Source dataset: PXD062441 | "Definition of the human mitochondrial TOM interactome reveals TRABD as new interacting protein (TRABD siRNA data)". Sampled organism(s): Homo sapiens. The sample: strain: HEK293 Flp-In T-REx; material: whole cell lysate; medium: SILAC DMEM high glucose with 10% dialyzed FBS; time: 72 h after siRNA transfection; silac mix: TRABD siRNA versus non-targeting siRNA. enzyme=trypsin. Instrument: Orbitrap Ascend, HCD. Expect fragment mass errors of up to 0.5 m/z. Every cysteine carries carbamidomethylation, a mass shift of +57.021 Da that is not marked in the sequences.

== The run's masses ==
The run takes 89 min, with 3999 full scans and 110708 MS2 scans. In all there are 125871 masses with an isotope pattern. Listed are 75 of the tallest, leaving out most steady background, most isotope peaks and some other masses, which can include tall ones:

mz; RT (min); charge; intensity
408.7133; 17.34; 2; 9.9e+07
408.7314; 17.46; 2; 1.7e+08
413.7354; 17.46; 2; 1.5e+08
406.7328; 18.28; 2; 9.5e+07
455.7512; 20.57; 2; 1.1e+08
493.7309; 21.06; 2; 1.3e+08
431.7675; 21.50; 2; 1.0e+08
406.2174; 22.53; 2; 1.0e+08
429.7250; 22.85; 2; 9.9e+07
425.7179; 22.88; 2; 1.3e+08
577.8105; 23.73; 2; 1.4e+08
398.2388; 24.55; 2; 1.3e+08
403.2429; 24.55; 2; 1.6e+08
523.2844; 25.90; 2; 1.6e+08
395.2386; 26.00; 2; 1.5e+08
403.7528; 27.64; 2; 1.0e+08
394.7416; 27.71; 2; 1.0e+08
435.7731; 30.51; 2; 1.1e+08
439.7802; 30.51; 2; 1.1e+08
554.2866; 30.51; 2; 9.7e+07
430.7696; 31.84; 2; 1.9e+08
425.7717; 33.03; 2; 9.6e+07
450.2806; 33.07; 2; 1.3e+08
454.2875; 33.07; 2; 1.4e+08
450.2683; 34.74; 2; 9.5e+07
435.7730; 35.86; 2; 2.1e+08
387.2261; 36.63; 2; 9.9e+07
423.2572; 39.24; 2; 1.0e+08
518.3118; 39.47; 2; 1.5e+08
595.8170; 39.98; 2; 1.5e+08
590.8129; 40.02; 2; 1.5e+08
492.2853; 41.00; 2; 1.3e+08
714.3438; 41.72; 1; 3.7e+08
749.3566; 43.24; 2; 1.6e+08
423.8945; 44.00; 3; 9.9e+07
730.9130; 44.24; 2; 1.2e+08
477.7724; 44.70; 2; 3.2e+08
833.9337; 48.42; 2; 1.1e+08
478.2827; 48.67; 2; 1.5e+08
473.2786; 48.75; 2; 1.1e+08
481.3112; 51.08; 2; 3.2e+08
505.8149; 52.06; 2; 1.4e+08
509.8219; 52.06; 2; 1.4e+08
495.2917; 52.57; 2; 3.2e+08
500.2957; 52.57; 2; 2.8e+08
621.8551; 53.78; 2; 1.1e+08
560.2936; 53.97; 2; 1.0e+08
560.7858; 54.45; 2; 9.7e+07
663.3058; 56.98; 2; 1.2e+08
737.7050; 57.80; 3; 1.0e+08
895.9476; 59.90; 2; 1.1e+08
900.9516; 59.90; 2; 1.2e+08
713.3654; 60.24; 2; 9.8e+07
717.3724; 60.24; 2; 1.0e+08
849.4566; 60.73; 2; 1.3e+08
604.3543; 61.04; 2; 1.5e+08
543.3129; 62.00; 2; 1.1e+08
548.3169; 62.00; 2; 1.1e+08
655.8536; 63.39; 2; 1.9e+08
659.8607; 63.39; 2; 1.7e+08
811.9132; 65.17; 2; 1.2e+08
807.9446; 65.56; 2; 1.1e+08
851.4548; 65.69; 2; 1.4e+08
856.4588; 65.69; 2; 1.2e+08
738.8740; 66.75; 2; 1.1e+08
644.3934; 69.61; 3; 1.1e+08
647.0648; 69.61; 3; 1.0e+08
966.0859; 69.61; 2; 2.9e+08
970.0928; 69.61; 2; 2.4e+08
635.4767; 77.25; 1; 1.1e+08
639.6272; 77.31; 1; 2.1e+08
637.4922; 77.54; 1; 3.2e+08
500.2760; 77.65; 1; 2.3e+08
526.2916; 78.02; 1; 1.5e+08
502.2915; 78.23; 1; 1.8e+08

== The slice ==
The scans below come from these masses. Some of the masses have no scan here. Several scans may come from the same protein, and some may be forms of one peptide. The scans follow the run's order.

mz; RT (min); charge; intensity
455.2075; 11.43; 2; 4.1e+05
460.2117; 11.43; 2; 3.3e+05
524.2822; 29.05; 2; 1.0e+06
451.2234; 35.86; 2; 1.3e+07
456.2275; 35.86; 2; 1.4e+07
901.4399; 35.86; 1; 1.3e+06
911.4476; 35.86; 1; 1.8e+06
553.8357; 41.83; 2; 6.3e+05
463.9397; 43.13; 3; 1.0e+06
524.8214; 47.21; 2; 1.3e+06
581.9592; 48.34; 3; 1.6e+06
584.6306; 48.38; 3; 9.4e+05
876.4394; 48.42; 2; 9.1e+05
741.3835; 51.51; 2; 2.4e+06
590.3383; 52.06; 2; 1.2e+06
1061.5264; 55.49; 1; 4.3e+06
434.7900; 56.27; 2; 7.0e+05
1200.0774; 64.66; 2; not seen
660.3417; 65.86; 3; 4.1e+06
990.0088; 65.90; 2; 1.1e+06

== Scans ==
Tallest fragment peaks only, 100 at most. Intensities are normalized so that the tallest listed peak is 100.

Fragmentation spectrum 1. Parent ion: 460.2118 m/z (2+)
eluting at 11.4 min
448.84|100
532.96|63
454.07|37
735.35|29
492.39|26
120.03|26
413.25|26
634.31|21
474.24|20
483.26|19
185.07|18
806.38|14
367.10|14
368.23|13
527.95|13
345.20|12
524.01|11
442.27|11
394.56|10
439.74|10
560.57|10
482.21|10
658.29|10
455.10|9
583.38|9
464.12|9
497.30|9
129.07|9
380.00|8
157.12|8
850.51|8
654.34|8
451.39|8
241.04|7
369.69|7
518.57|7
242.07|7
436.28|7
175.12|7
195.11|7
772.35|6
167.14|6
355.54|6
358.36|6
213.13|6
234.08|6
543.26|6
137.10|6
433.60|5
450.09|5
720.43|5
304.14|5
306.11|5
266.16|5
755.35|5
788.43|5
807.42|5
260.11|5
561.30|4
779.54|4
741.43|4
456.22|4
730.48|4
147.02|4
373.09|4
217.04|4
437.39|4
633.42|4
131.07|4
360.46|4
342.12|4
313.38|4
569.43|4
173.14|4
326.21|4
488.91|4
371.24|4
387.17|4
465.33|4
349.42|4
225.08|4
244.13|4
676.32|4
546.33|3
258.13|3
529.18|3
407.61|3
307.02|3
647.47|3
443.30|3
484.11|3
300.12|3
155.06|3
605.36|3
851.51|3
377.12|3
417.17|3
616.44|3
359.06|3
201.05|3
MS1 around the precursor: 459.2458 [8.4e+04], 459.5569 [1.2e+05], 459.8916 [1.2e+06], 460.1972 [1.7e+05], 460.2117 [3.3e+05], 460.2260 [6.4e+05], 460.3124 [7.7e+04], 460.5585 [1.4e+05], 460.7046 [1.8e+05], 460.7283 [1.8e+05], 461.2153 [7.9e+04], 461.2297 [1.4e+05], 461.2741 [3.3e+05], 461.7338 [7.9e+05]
Putative peptide: LATCSSDR[+10.0083]
Assignment confidence: confident
Alternative assignments: none in contention
Source protein: Protein SEC13 homolog (SEC13, P55735)
Labelled peaks: 157.12 a2; 185.07 y1 or b2; 300.12 y2; 387.17 y3; 451.39 precursor-18^2; 474.24 y4; 634.31 y5; 735.35 y6 or b7; 788.43 y7-18; 806.38 y7; 807.42 y7+i

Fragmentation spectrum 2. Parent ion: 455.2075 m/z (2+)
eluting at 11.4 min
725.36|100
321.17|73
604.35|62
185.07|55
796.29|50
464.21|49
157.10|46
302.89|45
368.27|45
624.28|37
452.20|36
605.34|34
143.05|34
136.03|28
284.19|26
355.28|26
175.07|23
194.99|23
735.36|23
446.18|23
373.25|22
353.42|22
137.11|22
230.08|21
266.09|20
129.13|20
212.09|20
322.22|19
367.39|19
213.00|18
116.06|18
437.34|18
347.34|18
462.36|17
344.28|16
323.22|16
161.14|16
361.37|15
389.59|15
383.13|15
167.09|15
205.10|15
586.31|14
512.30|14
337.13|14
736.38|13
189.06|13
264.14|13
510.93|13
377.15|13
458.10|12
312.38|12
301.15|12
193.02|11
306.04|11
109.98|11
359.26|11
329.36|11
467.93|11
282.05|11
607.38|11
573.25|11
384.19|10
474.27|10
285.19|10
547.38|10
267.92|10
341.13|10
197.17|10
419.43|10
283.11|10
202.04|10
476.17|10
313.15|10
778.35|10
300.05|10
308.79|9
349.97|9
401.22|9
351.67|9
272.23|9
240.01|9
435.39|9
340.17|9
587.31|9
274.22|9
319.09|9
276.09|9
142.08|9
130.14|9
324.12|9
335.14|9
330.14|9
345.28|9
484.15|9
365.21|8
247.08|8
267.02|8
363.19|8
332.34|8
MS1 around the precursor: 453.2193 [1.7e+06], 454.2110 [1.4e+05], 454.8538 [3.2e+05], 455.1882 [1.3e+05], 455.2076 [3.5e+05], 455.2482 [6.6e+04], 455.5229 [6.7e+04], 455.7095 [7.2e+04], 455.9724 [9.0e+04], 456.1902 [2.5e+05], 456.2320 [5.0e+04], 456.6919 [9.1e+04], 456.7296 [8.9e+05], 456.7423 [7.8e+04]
Relative to scan 1, the neutral mass is about 10.01 Da lighter. Shifted by that mass: that scan's y3 to 377.15, y4 to 464.21, y5 to 624.28, y7 to 796.29.
Putative peptide: LATCSSDR
Assignment confidence: confident
Alternative assignments: none in contention
Source protein: Protein SEC13 homolog (SEC13, P55735)
Labelled peaks: 157.10 a2 or y1-18; 167.09 b2-18; 175.07 y1; 185.07 b2; 377.15 y3; 464.21 y4; 624.28 y5; 725.36 y6; 735.36 b7; 736.38 b7+i; 796.29 y7

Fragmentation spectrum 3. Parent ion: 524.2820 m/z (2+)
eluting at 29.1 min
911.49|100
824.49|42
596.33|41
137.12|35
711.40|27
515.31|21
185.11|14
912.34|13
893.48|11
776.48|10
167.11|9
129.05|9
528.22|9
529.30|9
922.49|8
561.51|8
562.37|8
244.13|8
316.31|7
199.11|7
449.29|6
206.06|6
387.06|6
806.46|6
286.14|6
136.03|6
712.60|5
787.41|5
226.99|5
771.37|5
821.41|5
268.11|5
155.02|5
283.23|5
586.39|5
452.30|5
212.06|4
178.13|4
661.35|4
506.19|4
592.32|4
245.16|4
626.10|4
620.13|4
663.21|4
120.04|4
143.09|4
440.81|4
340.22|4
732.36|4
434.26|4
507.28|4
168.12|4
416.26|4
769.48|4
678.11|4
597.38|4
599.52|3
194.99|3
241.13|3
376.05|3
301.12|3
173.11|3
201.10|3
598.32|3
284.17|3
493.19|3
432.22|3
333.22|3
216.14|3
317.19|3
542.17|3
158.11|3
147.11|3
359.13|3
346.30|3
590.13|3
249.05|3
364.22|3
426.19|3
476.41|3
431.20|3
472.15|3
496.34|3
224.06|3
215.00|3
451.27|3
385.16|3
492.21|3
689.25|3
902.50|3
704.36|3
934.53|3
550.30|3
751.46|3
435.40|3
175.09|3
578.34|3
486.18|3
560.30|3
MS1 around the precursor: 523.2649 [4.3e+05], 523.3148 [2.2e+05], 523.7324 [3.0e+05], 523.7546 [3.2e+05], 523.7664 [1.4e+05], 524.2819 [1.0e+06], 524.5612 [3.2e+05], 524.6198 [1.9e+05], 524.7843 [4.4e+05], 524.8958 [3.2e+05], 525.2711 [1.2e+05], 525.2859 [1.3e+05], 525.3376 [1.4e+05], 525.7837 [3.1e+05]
Putative peptide: K[+8.0142]SLDFYTR[+10.0083]
Assignment confidence: confident
Alternative assignments: none in contention
Source protein: Lactoylglutathione lyase (GLO1, Q04760)
Labelled peaks: 120.04 imm. F; 136.03 imm. Y; 167.11 y1-18; 185.11 y1; 286.14 y2; 434.26 b4-18; 449.29 y3; 452.30 b4; 515.31 precursor-18^2; 578.34 y4-18; 596.33 y4; 597.38 y4+i; 711.40 y5; 712.60 y5+i; 806.46 y6-18; 824.49 y6; 893.48 y7-18; 911.49 y7; 912.34 y7+i

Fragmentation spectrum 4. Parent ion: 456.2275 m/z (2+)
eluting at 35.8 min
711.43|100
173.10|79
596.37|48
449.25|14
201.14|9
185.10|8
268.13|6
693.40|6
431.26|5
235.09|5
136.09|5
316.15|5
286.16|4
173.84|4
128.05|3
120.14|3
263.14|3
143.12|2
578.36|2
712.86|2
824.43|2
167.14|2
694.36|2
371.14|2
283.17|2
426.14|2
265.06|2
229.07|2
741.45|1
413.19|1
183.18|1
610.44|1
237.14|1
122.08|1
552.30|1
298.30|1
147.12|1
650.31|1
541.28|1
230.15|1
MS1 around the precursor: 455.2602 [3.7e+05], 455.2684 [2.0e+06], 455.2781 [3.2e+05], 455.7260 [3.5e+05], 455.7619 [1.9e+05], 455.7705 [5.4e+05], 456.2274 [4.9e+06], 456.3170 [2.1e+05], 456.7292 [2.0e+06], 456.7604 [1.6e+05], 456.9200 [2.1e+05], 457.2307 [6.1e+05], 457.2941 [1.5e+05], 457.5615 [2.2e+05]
Relative to scan 3, the neutral mass is about 136.11 Da lighter. Shared peaks include scan 3's y1, y2, y3, y4, y5 and y6. Shifted by that mass: that scan's b4 to 316.15 (b3 here).
Putative peptide: SLDFYTR[+10.0083]
Assignment confidence: confident
Alternative assignments: none in contention
Source protein: Lactoylglutathione lyase (GLO1, Q04760)
Labelled peaks: 120.14 imm. F; 136.09 imm. Y; 167.14 y1-18; 173.10 a2; 185.10 y1; 201.14 b2; 268.13 y2-18; 286.16 y2; 316.15 b3; 431.26 y3-18; 449.25 y3; 578.36 y4-18; 596.37 y4; 693.40 y5-18; 711.43 y5; 824.43 y6

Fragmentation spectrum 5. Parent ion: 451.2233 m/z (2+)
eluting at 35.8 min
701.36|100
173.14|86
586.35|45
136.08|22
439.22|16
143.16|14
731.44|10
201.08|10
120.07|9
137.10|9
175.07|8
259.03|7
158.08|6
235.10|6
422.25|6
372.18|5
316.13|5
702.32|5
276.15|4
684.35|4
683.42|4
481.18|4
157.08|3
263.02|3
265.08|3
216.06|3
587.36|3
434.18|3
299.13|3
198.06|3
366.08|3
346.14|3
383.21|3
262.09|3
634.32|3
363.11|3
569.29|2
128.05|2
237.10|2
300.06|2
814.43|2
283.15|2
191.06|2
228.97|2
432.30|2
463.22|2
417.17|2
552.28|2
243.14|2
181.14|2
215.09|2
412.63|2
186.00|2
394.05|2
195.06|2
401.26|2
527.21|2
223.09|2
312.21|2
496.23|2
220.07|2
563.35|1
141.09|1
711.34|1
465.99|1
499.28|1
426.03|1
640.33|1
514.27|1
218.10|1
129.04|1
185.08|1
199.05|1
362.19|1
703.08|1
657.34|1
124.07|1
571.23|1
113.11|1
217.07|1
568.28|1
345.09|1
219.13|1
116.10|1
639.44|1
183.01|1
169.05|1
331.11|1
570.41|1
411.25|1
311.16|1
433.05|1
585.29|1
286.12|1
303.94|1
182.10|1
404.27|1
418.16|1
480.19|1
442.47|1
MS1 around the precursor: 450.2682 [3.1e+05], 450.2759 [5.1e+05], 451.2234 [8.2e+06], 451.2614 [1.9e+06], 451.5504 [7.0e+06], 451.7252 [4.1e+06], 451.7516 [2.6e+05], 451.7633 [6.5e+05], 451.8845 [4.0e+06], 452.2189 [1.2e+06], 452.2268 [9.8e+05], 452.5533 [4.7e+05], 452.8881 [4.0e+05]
Against scan 4, this peptide measures about 10.01 Da lighter. Shared peaks include scan 4's b2 and b3. Moved by the same mass: that scan's y1 to 175.07, y2 to 276.15, y3 to 439.22, y4 to 586.35, y5 to 701.36.
Putative peptide: SLDFYTR
Assignment confidence: confident
Alternative assignments: none in contention
Source protein: Lactoylglutathione lyase (GLO1, Q04760)
Labelled peaks: 120.07 imm. F; 136.08 imm. Y; 157.08 y1-18; 158.08 y1-17; 173.14 a2; 175.07 y1; 201.08 b2; 259.03 y2-17; 276.15 y2; 316.13 b3; 422.25 y3-17; 439.22 y3; 463.22 b4; 569.29 y4-17; 570.41 y4-17+i; 586.35 y4; 587.36 y4+i; 684.35 y5-17; 701.36 y5; 702.32 y5+i; 814.43 y6

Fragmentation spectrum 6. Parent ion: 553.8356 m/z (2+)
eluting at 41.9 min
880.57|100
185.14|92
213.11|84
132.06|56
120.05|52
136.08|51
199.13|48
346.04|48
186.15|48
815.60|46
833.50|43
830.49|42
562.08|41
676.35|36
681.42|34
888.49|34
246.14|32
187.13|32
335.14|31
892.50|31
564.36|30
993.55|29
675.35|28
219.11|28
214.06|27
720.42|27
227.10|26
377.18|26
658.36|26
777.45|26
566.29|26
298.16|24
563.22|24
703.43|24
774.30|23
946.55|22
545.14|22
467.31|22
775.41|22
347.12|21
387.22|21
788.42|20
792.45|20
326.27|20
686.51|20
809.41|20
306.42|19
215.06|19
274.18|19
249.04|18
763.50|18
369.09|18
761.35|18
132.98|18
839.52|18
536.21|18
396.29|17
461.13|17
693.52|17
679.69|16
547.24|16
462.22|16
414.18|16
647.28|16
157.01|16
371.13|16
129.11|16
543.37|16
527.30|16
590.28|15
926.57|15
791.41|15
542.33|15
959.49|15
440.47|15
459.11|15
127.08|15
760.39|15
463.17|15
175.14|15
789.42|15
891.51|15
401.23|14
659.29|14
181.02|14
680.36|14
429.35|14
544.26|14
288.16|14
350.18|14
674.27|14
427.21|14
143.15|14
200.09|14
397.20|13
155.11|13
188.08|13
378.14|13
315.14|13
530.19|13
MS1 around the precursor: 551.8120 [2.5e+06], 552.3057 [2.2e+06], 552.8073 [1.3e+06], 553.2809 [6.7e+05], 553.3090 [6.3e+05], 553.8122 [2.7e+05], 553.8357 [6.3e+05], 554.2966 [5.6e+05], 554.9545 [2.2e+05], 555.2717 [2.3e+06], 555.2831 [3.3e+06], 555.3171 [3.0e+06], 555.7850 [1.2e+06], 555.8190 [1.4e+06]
Putative peptide: ILAQDVAQLK[+8.0142]
Assignment confidence: fairly confident
Alternative assignments: none in contention
Source protein: Chromosome-associated kinesin KIF4A (KIF4A, O95239)
Labelled peaks: 155.11 y1; 199.13 a2; 227.10 b2; 298.16 b3; 396.29 y3; 467.31 y4; 545.14 precursor-18^2; 566.29 y5; 681.42 y6; 809.41 y7; 839.52 b8; 880.57 y8; 993.55 y9

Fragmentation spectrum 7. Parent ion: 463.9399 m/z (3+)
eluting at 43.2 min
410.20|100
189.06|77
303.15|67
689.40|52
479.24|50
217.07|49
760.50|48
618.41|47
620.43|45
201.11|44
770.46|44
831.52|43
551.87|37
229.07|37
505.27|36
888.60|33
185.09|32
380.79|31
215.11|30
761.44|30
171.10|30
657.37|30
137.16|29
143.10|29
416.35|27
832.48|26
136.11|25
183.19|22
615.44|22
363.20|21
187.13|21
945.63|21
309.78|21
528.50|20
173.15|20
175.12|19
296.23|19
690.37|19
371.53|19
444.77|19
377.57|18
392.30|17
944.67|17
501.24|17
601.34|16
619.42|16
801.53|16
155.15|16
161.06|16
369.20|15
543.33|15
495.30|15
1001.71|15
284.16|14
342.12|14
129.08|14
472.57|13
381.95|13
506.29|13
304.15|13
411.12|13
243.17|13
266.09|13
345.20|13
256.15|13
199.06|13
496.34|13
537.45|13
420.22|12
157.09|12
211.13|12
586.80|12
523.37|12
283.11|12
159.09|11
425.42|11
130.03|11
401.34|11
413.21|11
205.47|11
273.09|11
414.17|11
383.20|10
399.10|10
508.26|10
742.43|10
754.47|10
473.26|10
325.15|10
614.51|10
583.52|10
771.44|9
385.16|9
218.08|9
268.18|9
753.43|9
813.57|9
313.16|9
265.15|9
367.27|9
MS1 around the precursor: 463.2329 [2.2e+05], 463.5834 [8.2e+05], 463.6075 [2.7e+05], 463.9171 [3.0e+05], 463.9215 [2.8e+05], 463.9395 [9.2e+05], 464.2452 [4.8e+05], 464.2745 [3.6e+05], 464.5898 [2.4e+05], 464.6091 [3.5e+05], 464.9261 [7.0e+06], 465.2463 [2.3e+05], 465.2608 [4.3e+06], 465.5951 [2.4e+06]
Putative peptide: STVTLSWK[+8.0142]PVQK[+8.0142]
Assignment confidence: confident
Alternative assignments: none in contention
Source protein: Apoptosis inhibitor 5 (API5, Q9BZZ5)
Labelled peaks: 155.15 y1; 159.09 imm. W; 161.06 a2; 171.10 b2-18; 189.06 b2; 283.11 y2; 401.34 y6^2 or y10^3; 444.77 y7^2; 479.24 y4; 501.24 y8^2; 505.27 b9^2; 551.87 y9^2; 601.34 y10^2; 615.44 y5; 618.41 b11^2; 801.53 y6; 888.60 y7; 1001.71 y8

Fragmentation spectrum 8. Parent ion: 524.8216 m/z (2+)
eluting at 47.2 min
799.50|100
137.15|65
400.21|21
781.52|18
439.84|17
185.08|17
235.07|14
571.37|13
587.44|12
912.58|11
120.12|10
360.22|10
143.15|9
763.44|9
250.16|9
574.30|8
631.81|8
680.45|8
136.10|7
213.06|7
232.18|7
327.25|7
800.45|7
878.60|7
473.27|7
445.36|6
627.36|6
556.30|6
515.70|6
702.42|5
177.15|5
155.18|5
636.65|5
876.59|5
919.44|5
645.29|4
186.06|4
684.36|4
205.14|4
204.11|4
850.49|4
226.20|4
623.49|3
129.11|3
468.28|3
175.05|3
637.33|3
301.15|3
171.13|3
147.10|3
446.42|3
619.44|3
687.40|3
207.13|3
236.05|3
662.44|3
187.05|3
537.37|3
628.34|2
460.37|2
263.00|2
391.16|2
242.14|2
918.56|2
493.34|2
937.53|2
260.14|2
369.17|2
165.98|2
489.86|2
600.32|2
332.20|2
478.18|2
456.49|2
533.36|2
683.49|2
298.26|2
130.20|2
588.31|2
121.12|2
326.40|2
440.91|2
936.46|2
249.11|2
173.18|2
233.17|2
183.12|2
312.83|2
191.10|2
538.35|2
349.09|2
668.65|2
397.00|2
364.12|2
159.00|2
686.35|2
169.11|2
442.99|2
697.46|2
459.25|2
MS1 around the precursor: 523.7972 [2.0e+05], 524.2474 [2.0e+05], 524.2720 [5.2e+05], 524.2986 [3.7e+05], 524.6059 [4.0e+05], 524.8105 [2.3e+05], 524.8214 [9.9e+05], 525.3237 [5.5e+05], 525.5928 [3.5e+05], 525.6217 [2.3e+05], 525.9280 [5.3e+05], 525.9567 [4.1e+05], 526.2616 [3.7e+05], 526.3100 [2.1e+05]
Putative peptide: K[+8.0142]LPDFLTAK[+8.0142]
Assignment confidence: confident
Alternative assignments: none in contention
Source protein: Apoptosis inhibitor 5 (API5, Q9BZZ5)
Labelled peaks: 120.12 imm. F; 137.15 y1-18; 155.18 y1; 226.20 y2; 232.18 b2-18; 250.16 b2; 327.25 y3; 400.21 y7^2; 445.36 b4-17; 587.44 y5; 588.31 y5+i; 702.42 y6; 781.52 y7-18; 799.50 y7; 800.45 y7+i; 876.59 b8-18; 912.58 y8

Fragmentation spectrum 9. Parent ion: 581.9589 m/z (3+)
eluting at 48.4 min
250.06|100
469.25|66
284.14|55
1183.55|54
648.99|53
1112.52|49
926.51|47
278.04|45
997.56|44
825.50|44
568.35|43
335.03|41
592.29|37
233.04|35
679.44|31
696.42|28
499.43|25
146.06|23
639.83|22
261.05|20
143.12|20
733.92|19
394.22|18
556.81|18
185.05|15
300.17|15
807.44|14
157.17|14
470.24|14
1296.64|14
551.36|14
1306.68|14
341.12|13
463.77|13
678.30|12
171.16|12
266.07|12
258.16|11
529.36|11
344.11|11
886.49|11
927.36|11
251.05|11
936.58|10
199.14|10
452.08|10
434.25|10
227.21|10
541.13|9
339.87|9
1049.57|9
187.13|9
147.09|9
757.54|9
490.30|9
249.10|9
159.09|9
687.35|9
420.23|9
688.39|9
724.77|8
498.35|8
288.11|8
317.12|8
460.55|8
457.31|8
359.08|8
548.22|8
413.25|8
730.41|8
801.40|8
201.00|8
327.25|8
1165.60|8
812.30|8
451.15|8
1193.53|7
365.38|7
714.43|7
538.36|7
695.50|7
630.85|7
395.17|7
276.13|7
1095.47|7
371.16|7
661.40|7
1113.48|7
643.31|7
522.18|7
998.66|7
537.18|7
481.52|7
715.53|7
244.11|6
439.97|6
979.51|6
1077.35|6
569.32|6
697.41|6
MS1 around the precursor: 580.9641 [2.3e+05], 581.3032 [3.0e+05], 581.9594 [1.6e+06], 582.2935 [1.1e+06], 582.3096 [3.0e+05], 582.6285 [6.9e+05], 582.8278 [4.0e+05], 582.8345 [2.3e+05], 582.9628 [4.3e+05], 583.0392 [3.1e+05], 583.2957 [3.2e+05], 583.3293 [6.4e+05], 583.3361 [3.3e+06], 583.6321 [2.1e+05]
Putative peptide: NYGILADATEQVGQHK
Assignment confidence: confident
Alternative assignments: none in contention
Source protein: Apoptosis inhibitor 5 (API5, Q9BZZ5)
Labelled peaks: 147.09 y1; 250.06 a2; 261.05 b2-17; 278.04 b2; 284.14 y2; 317.12 b3-18; 335.03 b3; 394.22 y3-18; 413.25 y7^2; 420.23 a4; 460.55 b9^2; 463.77 y8^2; 469.25 y4; 470.24 y4+i; 499.43 y9^2; 556.81 y10^2; 568.35 y5; 569.32 y5+i; 592.29 y11^2; 639.83 y12-18^2; 648.99 y12^2; 696.42 y6; 697.41 y6+i; 730.41 b7-17; 733.92 y14^2; 801.40 b8-17; 807.44 y7-18; 825.50 y7; 926.51 y8; 927.36 y8+i; 979.51 y9-18; 997.56 y9; 998.66 y9+i; 1095.47 y10-17; 1112.52 y10; 1113.48 y10+i; 1165.60 y11-18; 1183.55 y11; 1296.64 y12

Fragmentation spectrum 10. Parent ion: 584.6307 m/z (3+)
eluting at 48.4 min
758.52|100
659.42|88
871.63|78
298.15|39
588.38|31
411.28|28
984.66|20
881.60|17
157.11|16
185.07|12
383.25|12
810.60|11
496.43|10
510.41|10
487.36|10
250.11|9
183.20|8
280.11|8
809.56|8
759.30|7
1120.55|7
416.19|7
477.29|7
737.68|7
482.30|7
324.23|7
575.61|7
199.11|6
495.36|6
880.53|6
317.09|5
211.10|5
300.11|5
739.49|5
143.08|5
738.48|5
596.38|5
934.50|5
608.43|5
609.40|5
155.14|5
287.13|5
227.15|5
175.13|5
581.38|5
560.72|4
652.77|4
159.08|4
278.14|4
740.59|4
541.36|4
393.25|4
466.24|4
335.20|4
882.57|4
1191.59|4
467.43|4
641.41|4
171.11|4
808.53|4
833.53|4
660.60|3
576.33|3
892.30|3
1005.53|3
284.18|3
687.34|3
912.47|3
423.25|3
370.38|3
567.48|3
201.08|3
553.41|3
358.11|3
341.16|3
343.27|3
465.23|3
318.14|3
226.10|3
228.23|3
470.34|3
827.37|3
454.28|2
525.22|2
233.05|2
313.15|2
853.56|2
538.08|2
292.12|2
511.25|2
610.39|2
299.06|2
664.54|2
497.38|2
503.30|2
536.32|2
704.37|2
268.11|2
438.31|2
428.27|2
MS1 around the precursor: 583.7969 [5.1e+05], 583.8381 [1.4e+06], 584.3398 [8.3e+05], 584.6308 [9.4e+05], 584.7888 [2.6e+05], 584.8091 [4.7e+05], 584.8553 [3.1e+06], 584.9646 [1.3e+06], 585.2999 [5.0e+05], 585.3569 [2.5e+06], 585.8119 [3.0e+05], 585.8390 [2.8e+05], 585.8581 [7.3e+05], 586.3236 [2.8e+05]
Relative to scan 9, this peptide measures about 8.02 Da heavier. Recurring here: that scan's b2 and b3. Shifted by that mass: that scan's y1 to 155.14, y2 to 292.12, y4 to 477.29, y5 to 576.33, y6 to 704.37.
Putative peptide: NYGILADATEQVGQHK[+8.0142]
Assignment confidence: fairly confident
Alternative assignments: none in contention
Source protein: Apoptosis inhibitor 5 (API5, Q9BZZ5)
Labelled peaks: 155.14 y1; 250.11 a2; 278.14 b2; 292.12 y2; 335.20 b3; 477.29 y4; 576.33 y5; 704.37 y6; 810.60 y15-18^2; 833.53 y7; 934.50 y8; 1005.53 y9; 1120.55 y10; 1191.59 y11

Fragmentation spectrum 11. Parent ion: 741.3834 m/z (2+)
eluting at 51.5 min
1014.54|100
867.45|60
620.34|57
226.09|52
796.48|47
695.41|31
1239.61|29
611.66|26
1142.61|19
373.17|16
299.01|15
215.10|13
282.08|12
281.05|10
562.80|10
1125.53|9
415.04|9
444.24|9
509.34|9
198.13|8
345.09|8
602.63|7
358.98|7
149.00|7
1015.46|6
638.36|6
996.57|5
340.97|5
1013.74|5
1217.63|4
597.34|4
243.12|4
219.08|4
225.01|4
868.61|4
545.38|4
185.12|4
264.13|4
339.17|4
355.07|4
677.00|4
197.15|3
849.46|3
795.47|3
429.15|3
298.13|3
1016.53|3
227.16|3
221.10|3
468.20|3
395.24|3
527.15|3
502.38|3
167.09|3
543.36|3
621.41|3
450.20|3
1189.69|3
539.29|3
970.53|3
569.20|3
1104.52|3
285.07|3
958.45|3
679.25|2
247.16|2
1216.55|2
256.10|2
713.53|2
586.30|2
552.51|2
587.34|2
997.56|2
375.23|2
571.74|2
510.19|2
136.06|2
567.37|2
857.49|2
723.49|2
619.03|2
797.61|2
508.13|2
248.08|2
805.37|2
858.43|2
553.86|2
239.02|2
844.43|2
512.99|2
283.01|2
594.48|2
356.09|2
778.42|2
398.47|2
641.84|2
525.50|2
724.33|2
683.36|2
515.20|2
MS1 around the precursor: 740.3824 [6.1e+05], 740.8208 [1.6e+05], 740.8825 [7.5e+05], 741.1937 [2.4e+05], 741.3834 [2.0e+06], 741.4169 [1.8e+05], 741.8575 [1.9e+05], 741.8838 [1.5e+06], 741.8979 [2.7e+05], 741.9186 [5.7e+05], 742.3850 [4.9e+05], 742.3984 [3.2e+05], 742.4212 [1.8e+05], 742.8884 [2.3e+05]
Putative peptide: ELPQFATGENLPR[+10.0083]
Assignment confidence: confident
Alternative assignments: none in contention
Source protein: Apoptosis inhibitor 5 (API5, Q9BZZ5)
Labelled peaks: 167.09 y1-18; 185.12 y1; 215.10 a2; 243.12 b2; 282.08 y2; 395.24 y3; 450.20 b4-18; 468.20 b4; 509.34 y4; 510.19 y4+i; 562.80 y10-18^2; 597.34 b5-18; 620.34 y11^2 or y5-18; 638.36 y5; 695.41 y6; 778.42 y7-18; 796.48 y7; 797.61 y7+i; 844.43 b8; 849.46 y8-18; 867.45 y8; 868.61 y8+i; 996.57 y9-18; 1014.54 y9; 1015.46 y9+i; 1125.53 y10-17; 1142.61 y10; 1239.61 y11

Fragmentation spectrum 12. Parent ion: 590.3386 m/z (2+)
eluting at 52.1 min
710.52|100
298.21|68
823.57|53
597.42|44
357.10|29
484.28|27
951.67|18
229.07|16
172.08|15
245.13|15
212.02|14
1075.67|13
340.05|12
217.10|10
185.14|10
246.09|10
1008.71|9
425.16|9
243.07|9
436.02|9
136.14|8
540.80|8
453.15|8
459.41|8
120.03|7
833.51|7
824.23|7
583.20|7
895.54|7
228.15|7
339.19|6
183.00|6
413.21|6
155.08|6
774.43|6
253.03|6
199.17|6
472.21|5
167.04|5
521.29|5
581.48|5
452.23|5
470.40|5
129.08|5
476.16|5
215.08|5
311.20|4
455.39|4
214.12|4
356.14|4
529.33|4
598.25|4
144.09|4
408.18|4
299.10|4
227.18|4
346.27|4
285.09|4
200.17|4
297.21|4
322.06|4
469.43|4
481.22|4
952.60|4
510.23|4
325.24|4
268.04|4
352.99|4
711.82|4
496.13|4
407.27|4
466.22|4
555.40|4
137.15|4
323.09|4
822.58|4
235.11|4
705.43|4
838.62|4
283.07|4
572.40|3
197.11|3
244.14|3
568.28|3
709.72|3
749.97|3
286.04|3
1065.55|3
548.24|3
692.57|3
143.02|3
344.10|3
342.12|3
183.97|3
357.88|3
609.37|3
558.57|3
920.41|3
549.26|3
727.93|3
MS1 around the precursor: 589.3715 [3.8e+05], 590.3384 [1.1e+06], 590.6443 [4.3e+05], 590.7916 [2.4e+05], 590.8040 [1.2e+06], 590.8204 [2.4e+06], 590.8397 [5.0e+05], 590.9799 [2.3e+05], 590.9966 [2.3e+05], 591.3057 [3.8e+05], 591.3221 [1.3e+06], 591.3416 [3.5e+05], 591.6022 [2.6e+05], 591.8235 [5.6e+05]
Putative peptide: NGGQILIADLR[+10.0083]
Assignment confidence: confident
Alternative assignments: none in contention
Source protein: Protein SEC13 homolog (SEC13, P55735)
Labelled peaks: 144.09 a2; 155.08 b2-17; 172.08 b2; 185.14 y1; 212.02 b3-17; 229.07 b3; 298.21 y2; 339.19 b4-18; 340.05 b4-17; 357.10 b4; 413.21 y3; 452.23 b5-18; 484.28 y4; 597.42 y5; 598.25 y5+i; 710.52 y6; 823.57 y7; 951.67 y8; 952.60 y8+i; 1008.71 y9; 1065.55 y10

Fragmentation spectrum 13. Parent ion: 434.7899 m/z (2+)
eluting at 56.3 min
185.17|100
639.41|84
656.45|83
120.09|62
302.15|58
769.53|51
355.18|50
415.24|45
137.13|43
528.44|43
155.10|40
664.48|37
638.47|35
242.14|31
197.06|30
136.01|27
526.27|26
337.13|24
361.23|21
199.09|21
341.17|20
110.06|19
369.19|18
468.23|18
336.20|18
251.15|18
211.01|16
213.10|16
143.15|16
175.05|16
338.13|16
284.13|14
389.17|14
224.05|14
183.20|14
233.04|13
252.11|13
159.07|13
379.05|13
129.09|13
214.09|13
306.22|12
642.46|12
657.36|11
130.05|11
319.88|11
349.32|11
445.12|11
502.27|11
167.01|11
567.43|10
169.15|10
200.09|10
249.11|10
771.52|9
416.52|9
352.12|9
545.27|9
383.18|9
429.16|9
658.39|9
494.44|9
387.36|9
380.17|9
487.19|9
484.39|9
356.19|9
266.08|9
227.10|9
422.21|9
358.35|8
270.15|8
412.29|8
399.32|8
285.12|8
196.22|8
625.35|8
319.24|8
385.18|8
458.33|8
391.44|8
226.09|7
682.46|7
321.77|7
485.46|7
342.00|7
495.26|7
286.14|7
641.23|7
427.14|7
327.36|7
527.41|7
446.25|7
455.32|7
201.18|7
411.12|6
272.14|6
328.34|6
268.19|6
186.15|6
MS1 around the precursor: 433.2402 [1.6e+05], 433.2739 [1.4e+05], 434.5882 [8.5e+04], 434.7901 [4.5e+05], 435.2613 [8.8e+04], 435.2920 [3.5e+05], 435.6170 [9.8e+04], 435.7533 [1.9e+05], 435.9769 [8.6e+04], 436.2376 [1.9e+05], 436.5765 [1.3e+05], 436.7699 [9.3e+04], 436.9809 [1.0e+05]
Putative peptide: VIQLLFK[+8.0142]
Assignment confidence: confident
Alternative assignments: none in contention
Source protein: Chromosome-associated kinesin KIF4A (KIF4A, O95239) (or a close relative)
Labelled peaks: 120.09 imm. F; 137.13 y1-18; 155.10 y1; 185.17 a2; 213.10 b2; 284.13 y2-18; 302.15 y2; 341.17 b3; 415.24 y3; 528.44 y4; 567.43 b5; 656.45 y5; 657.36 y5+i; 769.53 y6

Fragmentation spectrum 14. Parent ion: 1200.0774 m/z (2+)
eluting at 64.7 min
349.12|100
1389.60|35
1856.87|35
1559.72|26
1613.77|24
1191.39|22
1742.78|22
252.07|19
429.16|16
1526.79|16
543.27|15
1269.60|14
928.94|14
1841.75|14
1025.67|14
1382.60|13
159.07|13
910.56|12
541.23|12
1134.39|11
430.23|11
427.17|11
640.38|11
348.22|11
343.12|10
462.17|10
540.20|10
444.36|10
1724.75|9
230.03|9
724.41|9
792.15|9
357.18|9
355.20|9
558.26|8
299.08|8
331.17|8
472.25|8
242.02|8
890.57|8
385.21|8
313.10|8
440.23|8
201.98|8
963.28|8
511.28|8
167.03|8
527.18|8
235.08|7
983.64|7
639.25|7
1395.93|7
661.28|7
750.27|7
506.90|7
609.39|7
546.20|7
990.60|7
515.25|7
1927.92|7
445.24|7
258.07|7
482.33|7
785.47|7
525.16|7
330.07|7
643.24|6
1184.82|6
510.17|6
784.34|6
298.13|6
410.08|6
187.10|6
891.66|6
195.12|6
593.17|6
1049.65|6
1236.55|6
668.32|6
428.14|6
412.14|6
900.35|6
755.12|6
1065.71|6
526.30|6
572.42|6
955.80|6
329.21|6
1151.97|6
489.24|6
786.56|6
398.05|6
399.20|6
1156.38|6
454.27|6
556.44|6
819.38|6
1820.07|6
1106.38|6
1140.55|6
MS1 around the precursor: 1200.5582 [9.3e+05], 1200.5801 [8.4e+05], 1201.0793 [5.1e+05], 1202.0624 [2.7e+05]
Putative peptide: DVAWAPSIGLPTSTIASCSQDGR[+10.0083]
Assignment confidence: confident
Alternative assignments: none in contention
Source protein: Protein SEC13 homolog (SEC13, P55735)
Labelled peaks: 159.07 imm. W; 167.03 y1-18; 187.10 a2; 242.02 y2; 258.07 a3; 357.18 y3; 454.27 b4-18; 472.25 b4; 515.25 a5; 525.16 b5-18; 543.27 b5; 640.38 b6; 819.38 y7; 928.94 y18^2; 1389.60 y13; 1559.72 y15; 1742.78 y17-17; 1856.87 y18; 1927.92 y19

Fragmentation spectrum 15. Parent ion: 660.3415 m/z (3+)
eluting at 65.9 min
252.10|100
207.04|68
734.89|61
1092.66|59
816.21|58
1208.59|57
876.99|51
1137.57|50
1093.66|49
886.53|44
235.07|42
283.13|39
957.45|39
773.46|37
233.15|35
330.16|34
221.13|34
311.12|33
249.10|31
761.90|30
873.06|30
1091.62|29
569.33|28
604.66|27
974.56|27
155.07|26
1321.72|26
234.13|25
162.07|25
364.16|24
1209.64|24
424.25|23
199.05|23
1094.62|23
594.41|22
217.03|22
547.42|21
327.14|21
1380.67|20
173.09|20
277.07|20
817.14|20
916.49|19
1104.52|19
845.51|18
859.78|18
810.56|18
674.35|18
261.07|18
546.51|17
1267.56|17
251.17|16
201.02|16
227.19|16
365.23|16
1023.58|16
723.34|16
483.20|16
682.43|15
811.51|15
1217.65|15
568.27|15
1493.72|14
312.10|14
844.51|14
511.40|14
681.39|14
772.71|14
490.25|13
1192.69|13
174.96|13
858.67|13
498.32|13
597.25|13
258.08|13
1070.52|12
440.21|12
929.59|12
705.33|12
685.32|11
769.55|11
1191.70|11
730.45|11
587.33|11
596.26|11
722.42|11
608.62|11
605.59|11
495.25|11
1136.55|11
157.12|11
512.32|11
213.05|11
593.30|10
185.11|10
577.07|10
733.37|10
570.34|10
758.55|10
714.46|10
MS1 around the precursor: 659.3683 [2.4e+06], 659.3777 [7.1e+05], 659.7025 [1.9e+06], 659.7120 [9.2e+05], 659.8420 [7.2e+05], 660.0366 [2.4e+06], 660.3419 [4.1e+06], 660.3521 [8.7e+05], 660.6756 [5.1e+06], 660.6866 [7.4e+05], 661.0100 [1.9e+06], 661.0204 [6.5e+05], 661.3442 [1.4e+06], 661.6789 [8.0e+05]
Putative peptide: FSLYFLAYEDK[+8.0142]NDIPK[+8.0142]
Assignment confidence: confident
Alternative assignments: none in contention
Source protein: Lactoylglutathione lyase (GLO1, Q04760)
Labelled peaks: 155.07 y1; 207.04 a2; 217.03 b2-18; 235.07 b2; 252.10 y2; 330.16 b3-18; 365.23 y3; 483.20 a4; 568.27 b9^2; 569.33 y9^2; 594.41 y5; 730.45 y6; 734.89 y12^2; 816.21 y13^2; 845.51 y7; 873.06 y14^2; 916.49 y15^2; 974.56 y8; 1137.57 y9; 1208.59 y10; 1209.64 y10+i; 1321.72 y11

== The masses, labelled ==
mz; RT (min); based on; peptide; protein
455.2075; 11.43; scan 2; LATCSSDR; SEC13
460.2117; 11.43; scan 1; LATCSSDR[+10.0083]; SEC13
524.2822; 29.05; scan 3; K[+8.0142]SLDFYTR[+10.0083]; GLO1
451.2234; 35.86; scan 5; SLDFYTR; GLO1
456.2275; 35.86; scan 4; SLDFYTR[+10.0083]; GLO1
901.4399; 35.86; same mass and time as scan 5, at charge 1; SLDFYTR; GLO1
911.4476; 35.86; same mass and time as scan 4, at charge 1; SLDFYTR[+10.0083]; GLO1
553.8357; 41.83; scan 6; ILAQDVAQLK[+8.0142]; KIF4A
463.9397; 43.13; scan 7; STVTLSWK[+8.0142]PVQK[+8.0142]; API5
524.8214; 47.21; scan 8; K[+8.0142]LPDFLTAK[+8.0142]; API5
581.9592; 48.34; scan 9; NYGILADATEQVGQHK; API5
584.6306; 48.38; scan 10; NYGILADATEQVGQHK[+8.0142]; API5
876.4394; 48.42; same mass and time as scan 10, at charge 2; NYGILADATEQVGQHK[+8.0142]; API5
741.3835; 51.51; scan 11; ELPQFATGENLPR[+10.0083]; API5
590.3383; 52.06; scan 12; NGGQILIADLR[+10.0083]; SEC13
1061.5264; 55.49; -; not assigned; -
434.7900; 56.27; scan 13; VIQLLFK[+8.0142]; KIF4A (or a close relative)
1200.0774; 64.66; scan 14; DVAWAPSIGLPTSTIASCSQDGR[+10.0083]; SEC13
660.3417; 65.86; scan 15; FSLYFLAYEDK[+8.0142]NDIPK[+8.0142]; GLO1
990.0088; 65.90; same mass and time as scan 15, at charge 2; FSLYFLAYEDK[+8.0142]NDIPK[+8.0142]; GLO1

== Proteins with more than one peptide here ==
- Scans 1, 2, 12 and 14: 3 peptides of Protein SEC13 homolog (SEC13, P55735). These scans cover residues 28-35, 44-54 and 217-239 of its 322 residues.
- Scans 3, 4, 5 and 15: 3 peptides of Lactoylglutathione lyase (GLO1, Q04760). These scans cover residues 44-51 and 68-83 of its 184 residues.
- Scans 6 and 13: 2 peptides of Chromosome-associated kinesin KIF4A (KIF4A, O95239). These scans cover residues 118-124 and 773-782 of its 1232 residues. 1 of the peptides could also come from a close relative.
- Scans 7, 8, 9, 10 and 11: 4 peptides of Apoptosis inhibitor 5 (API5, Q9BZZ5). These scans cover residues 10-25, 85-97, 356-364 and 437-448 of its 524 residues.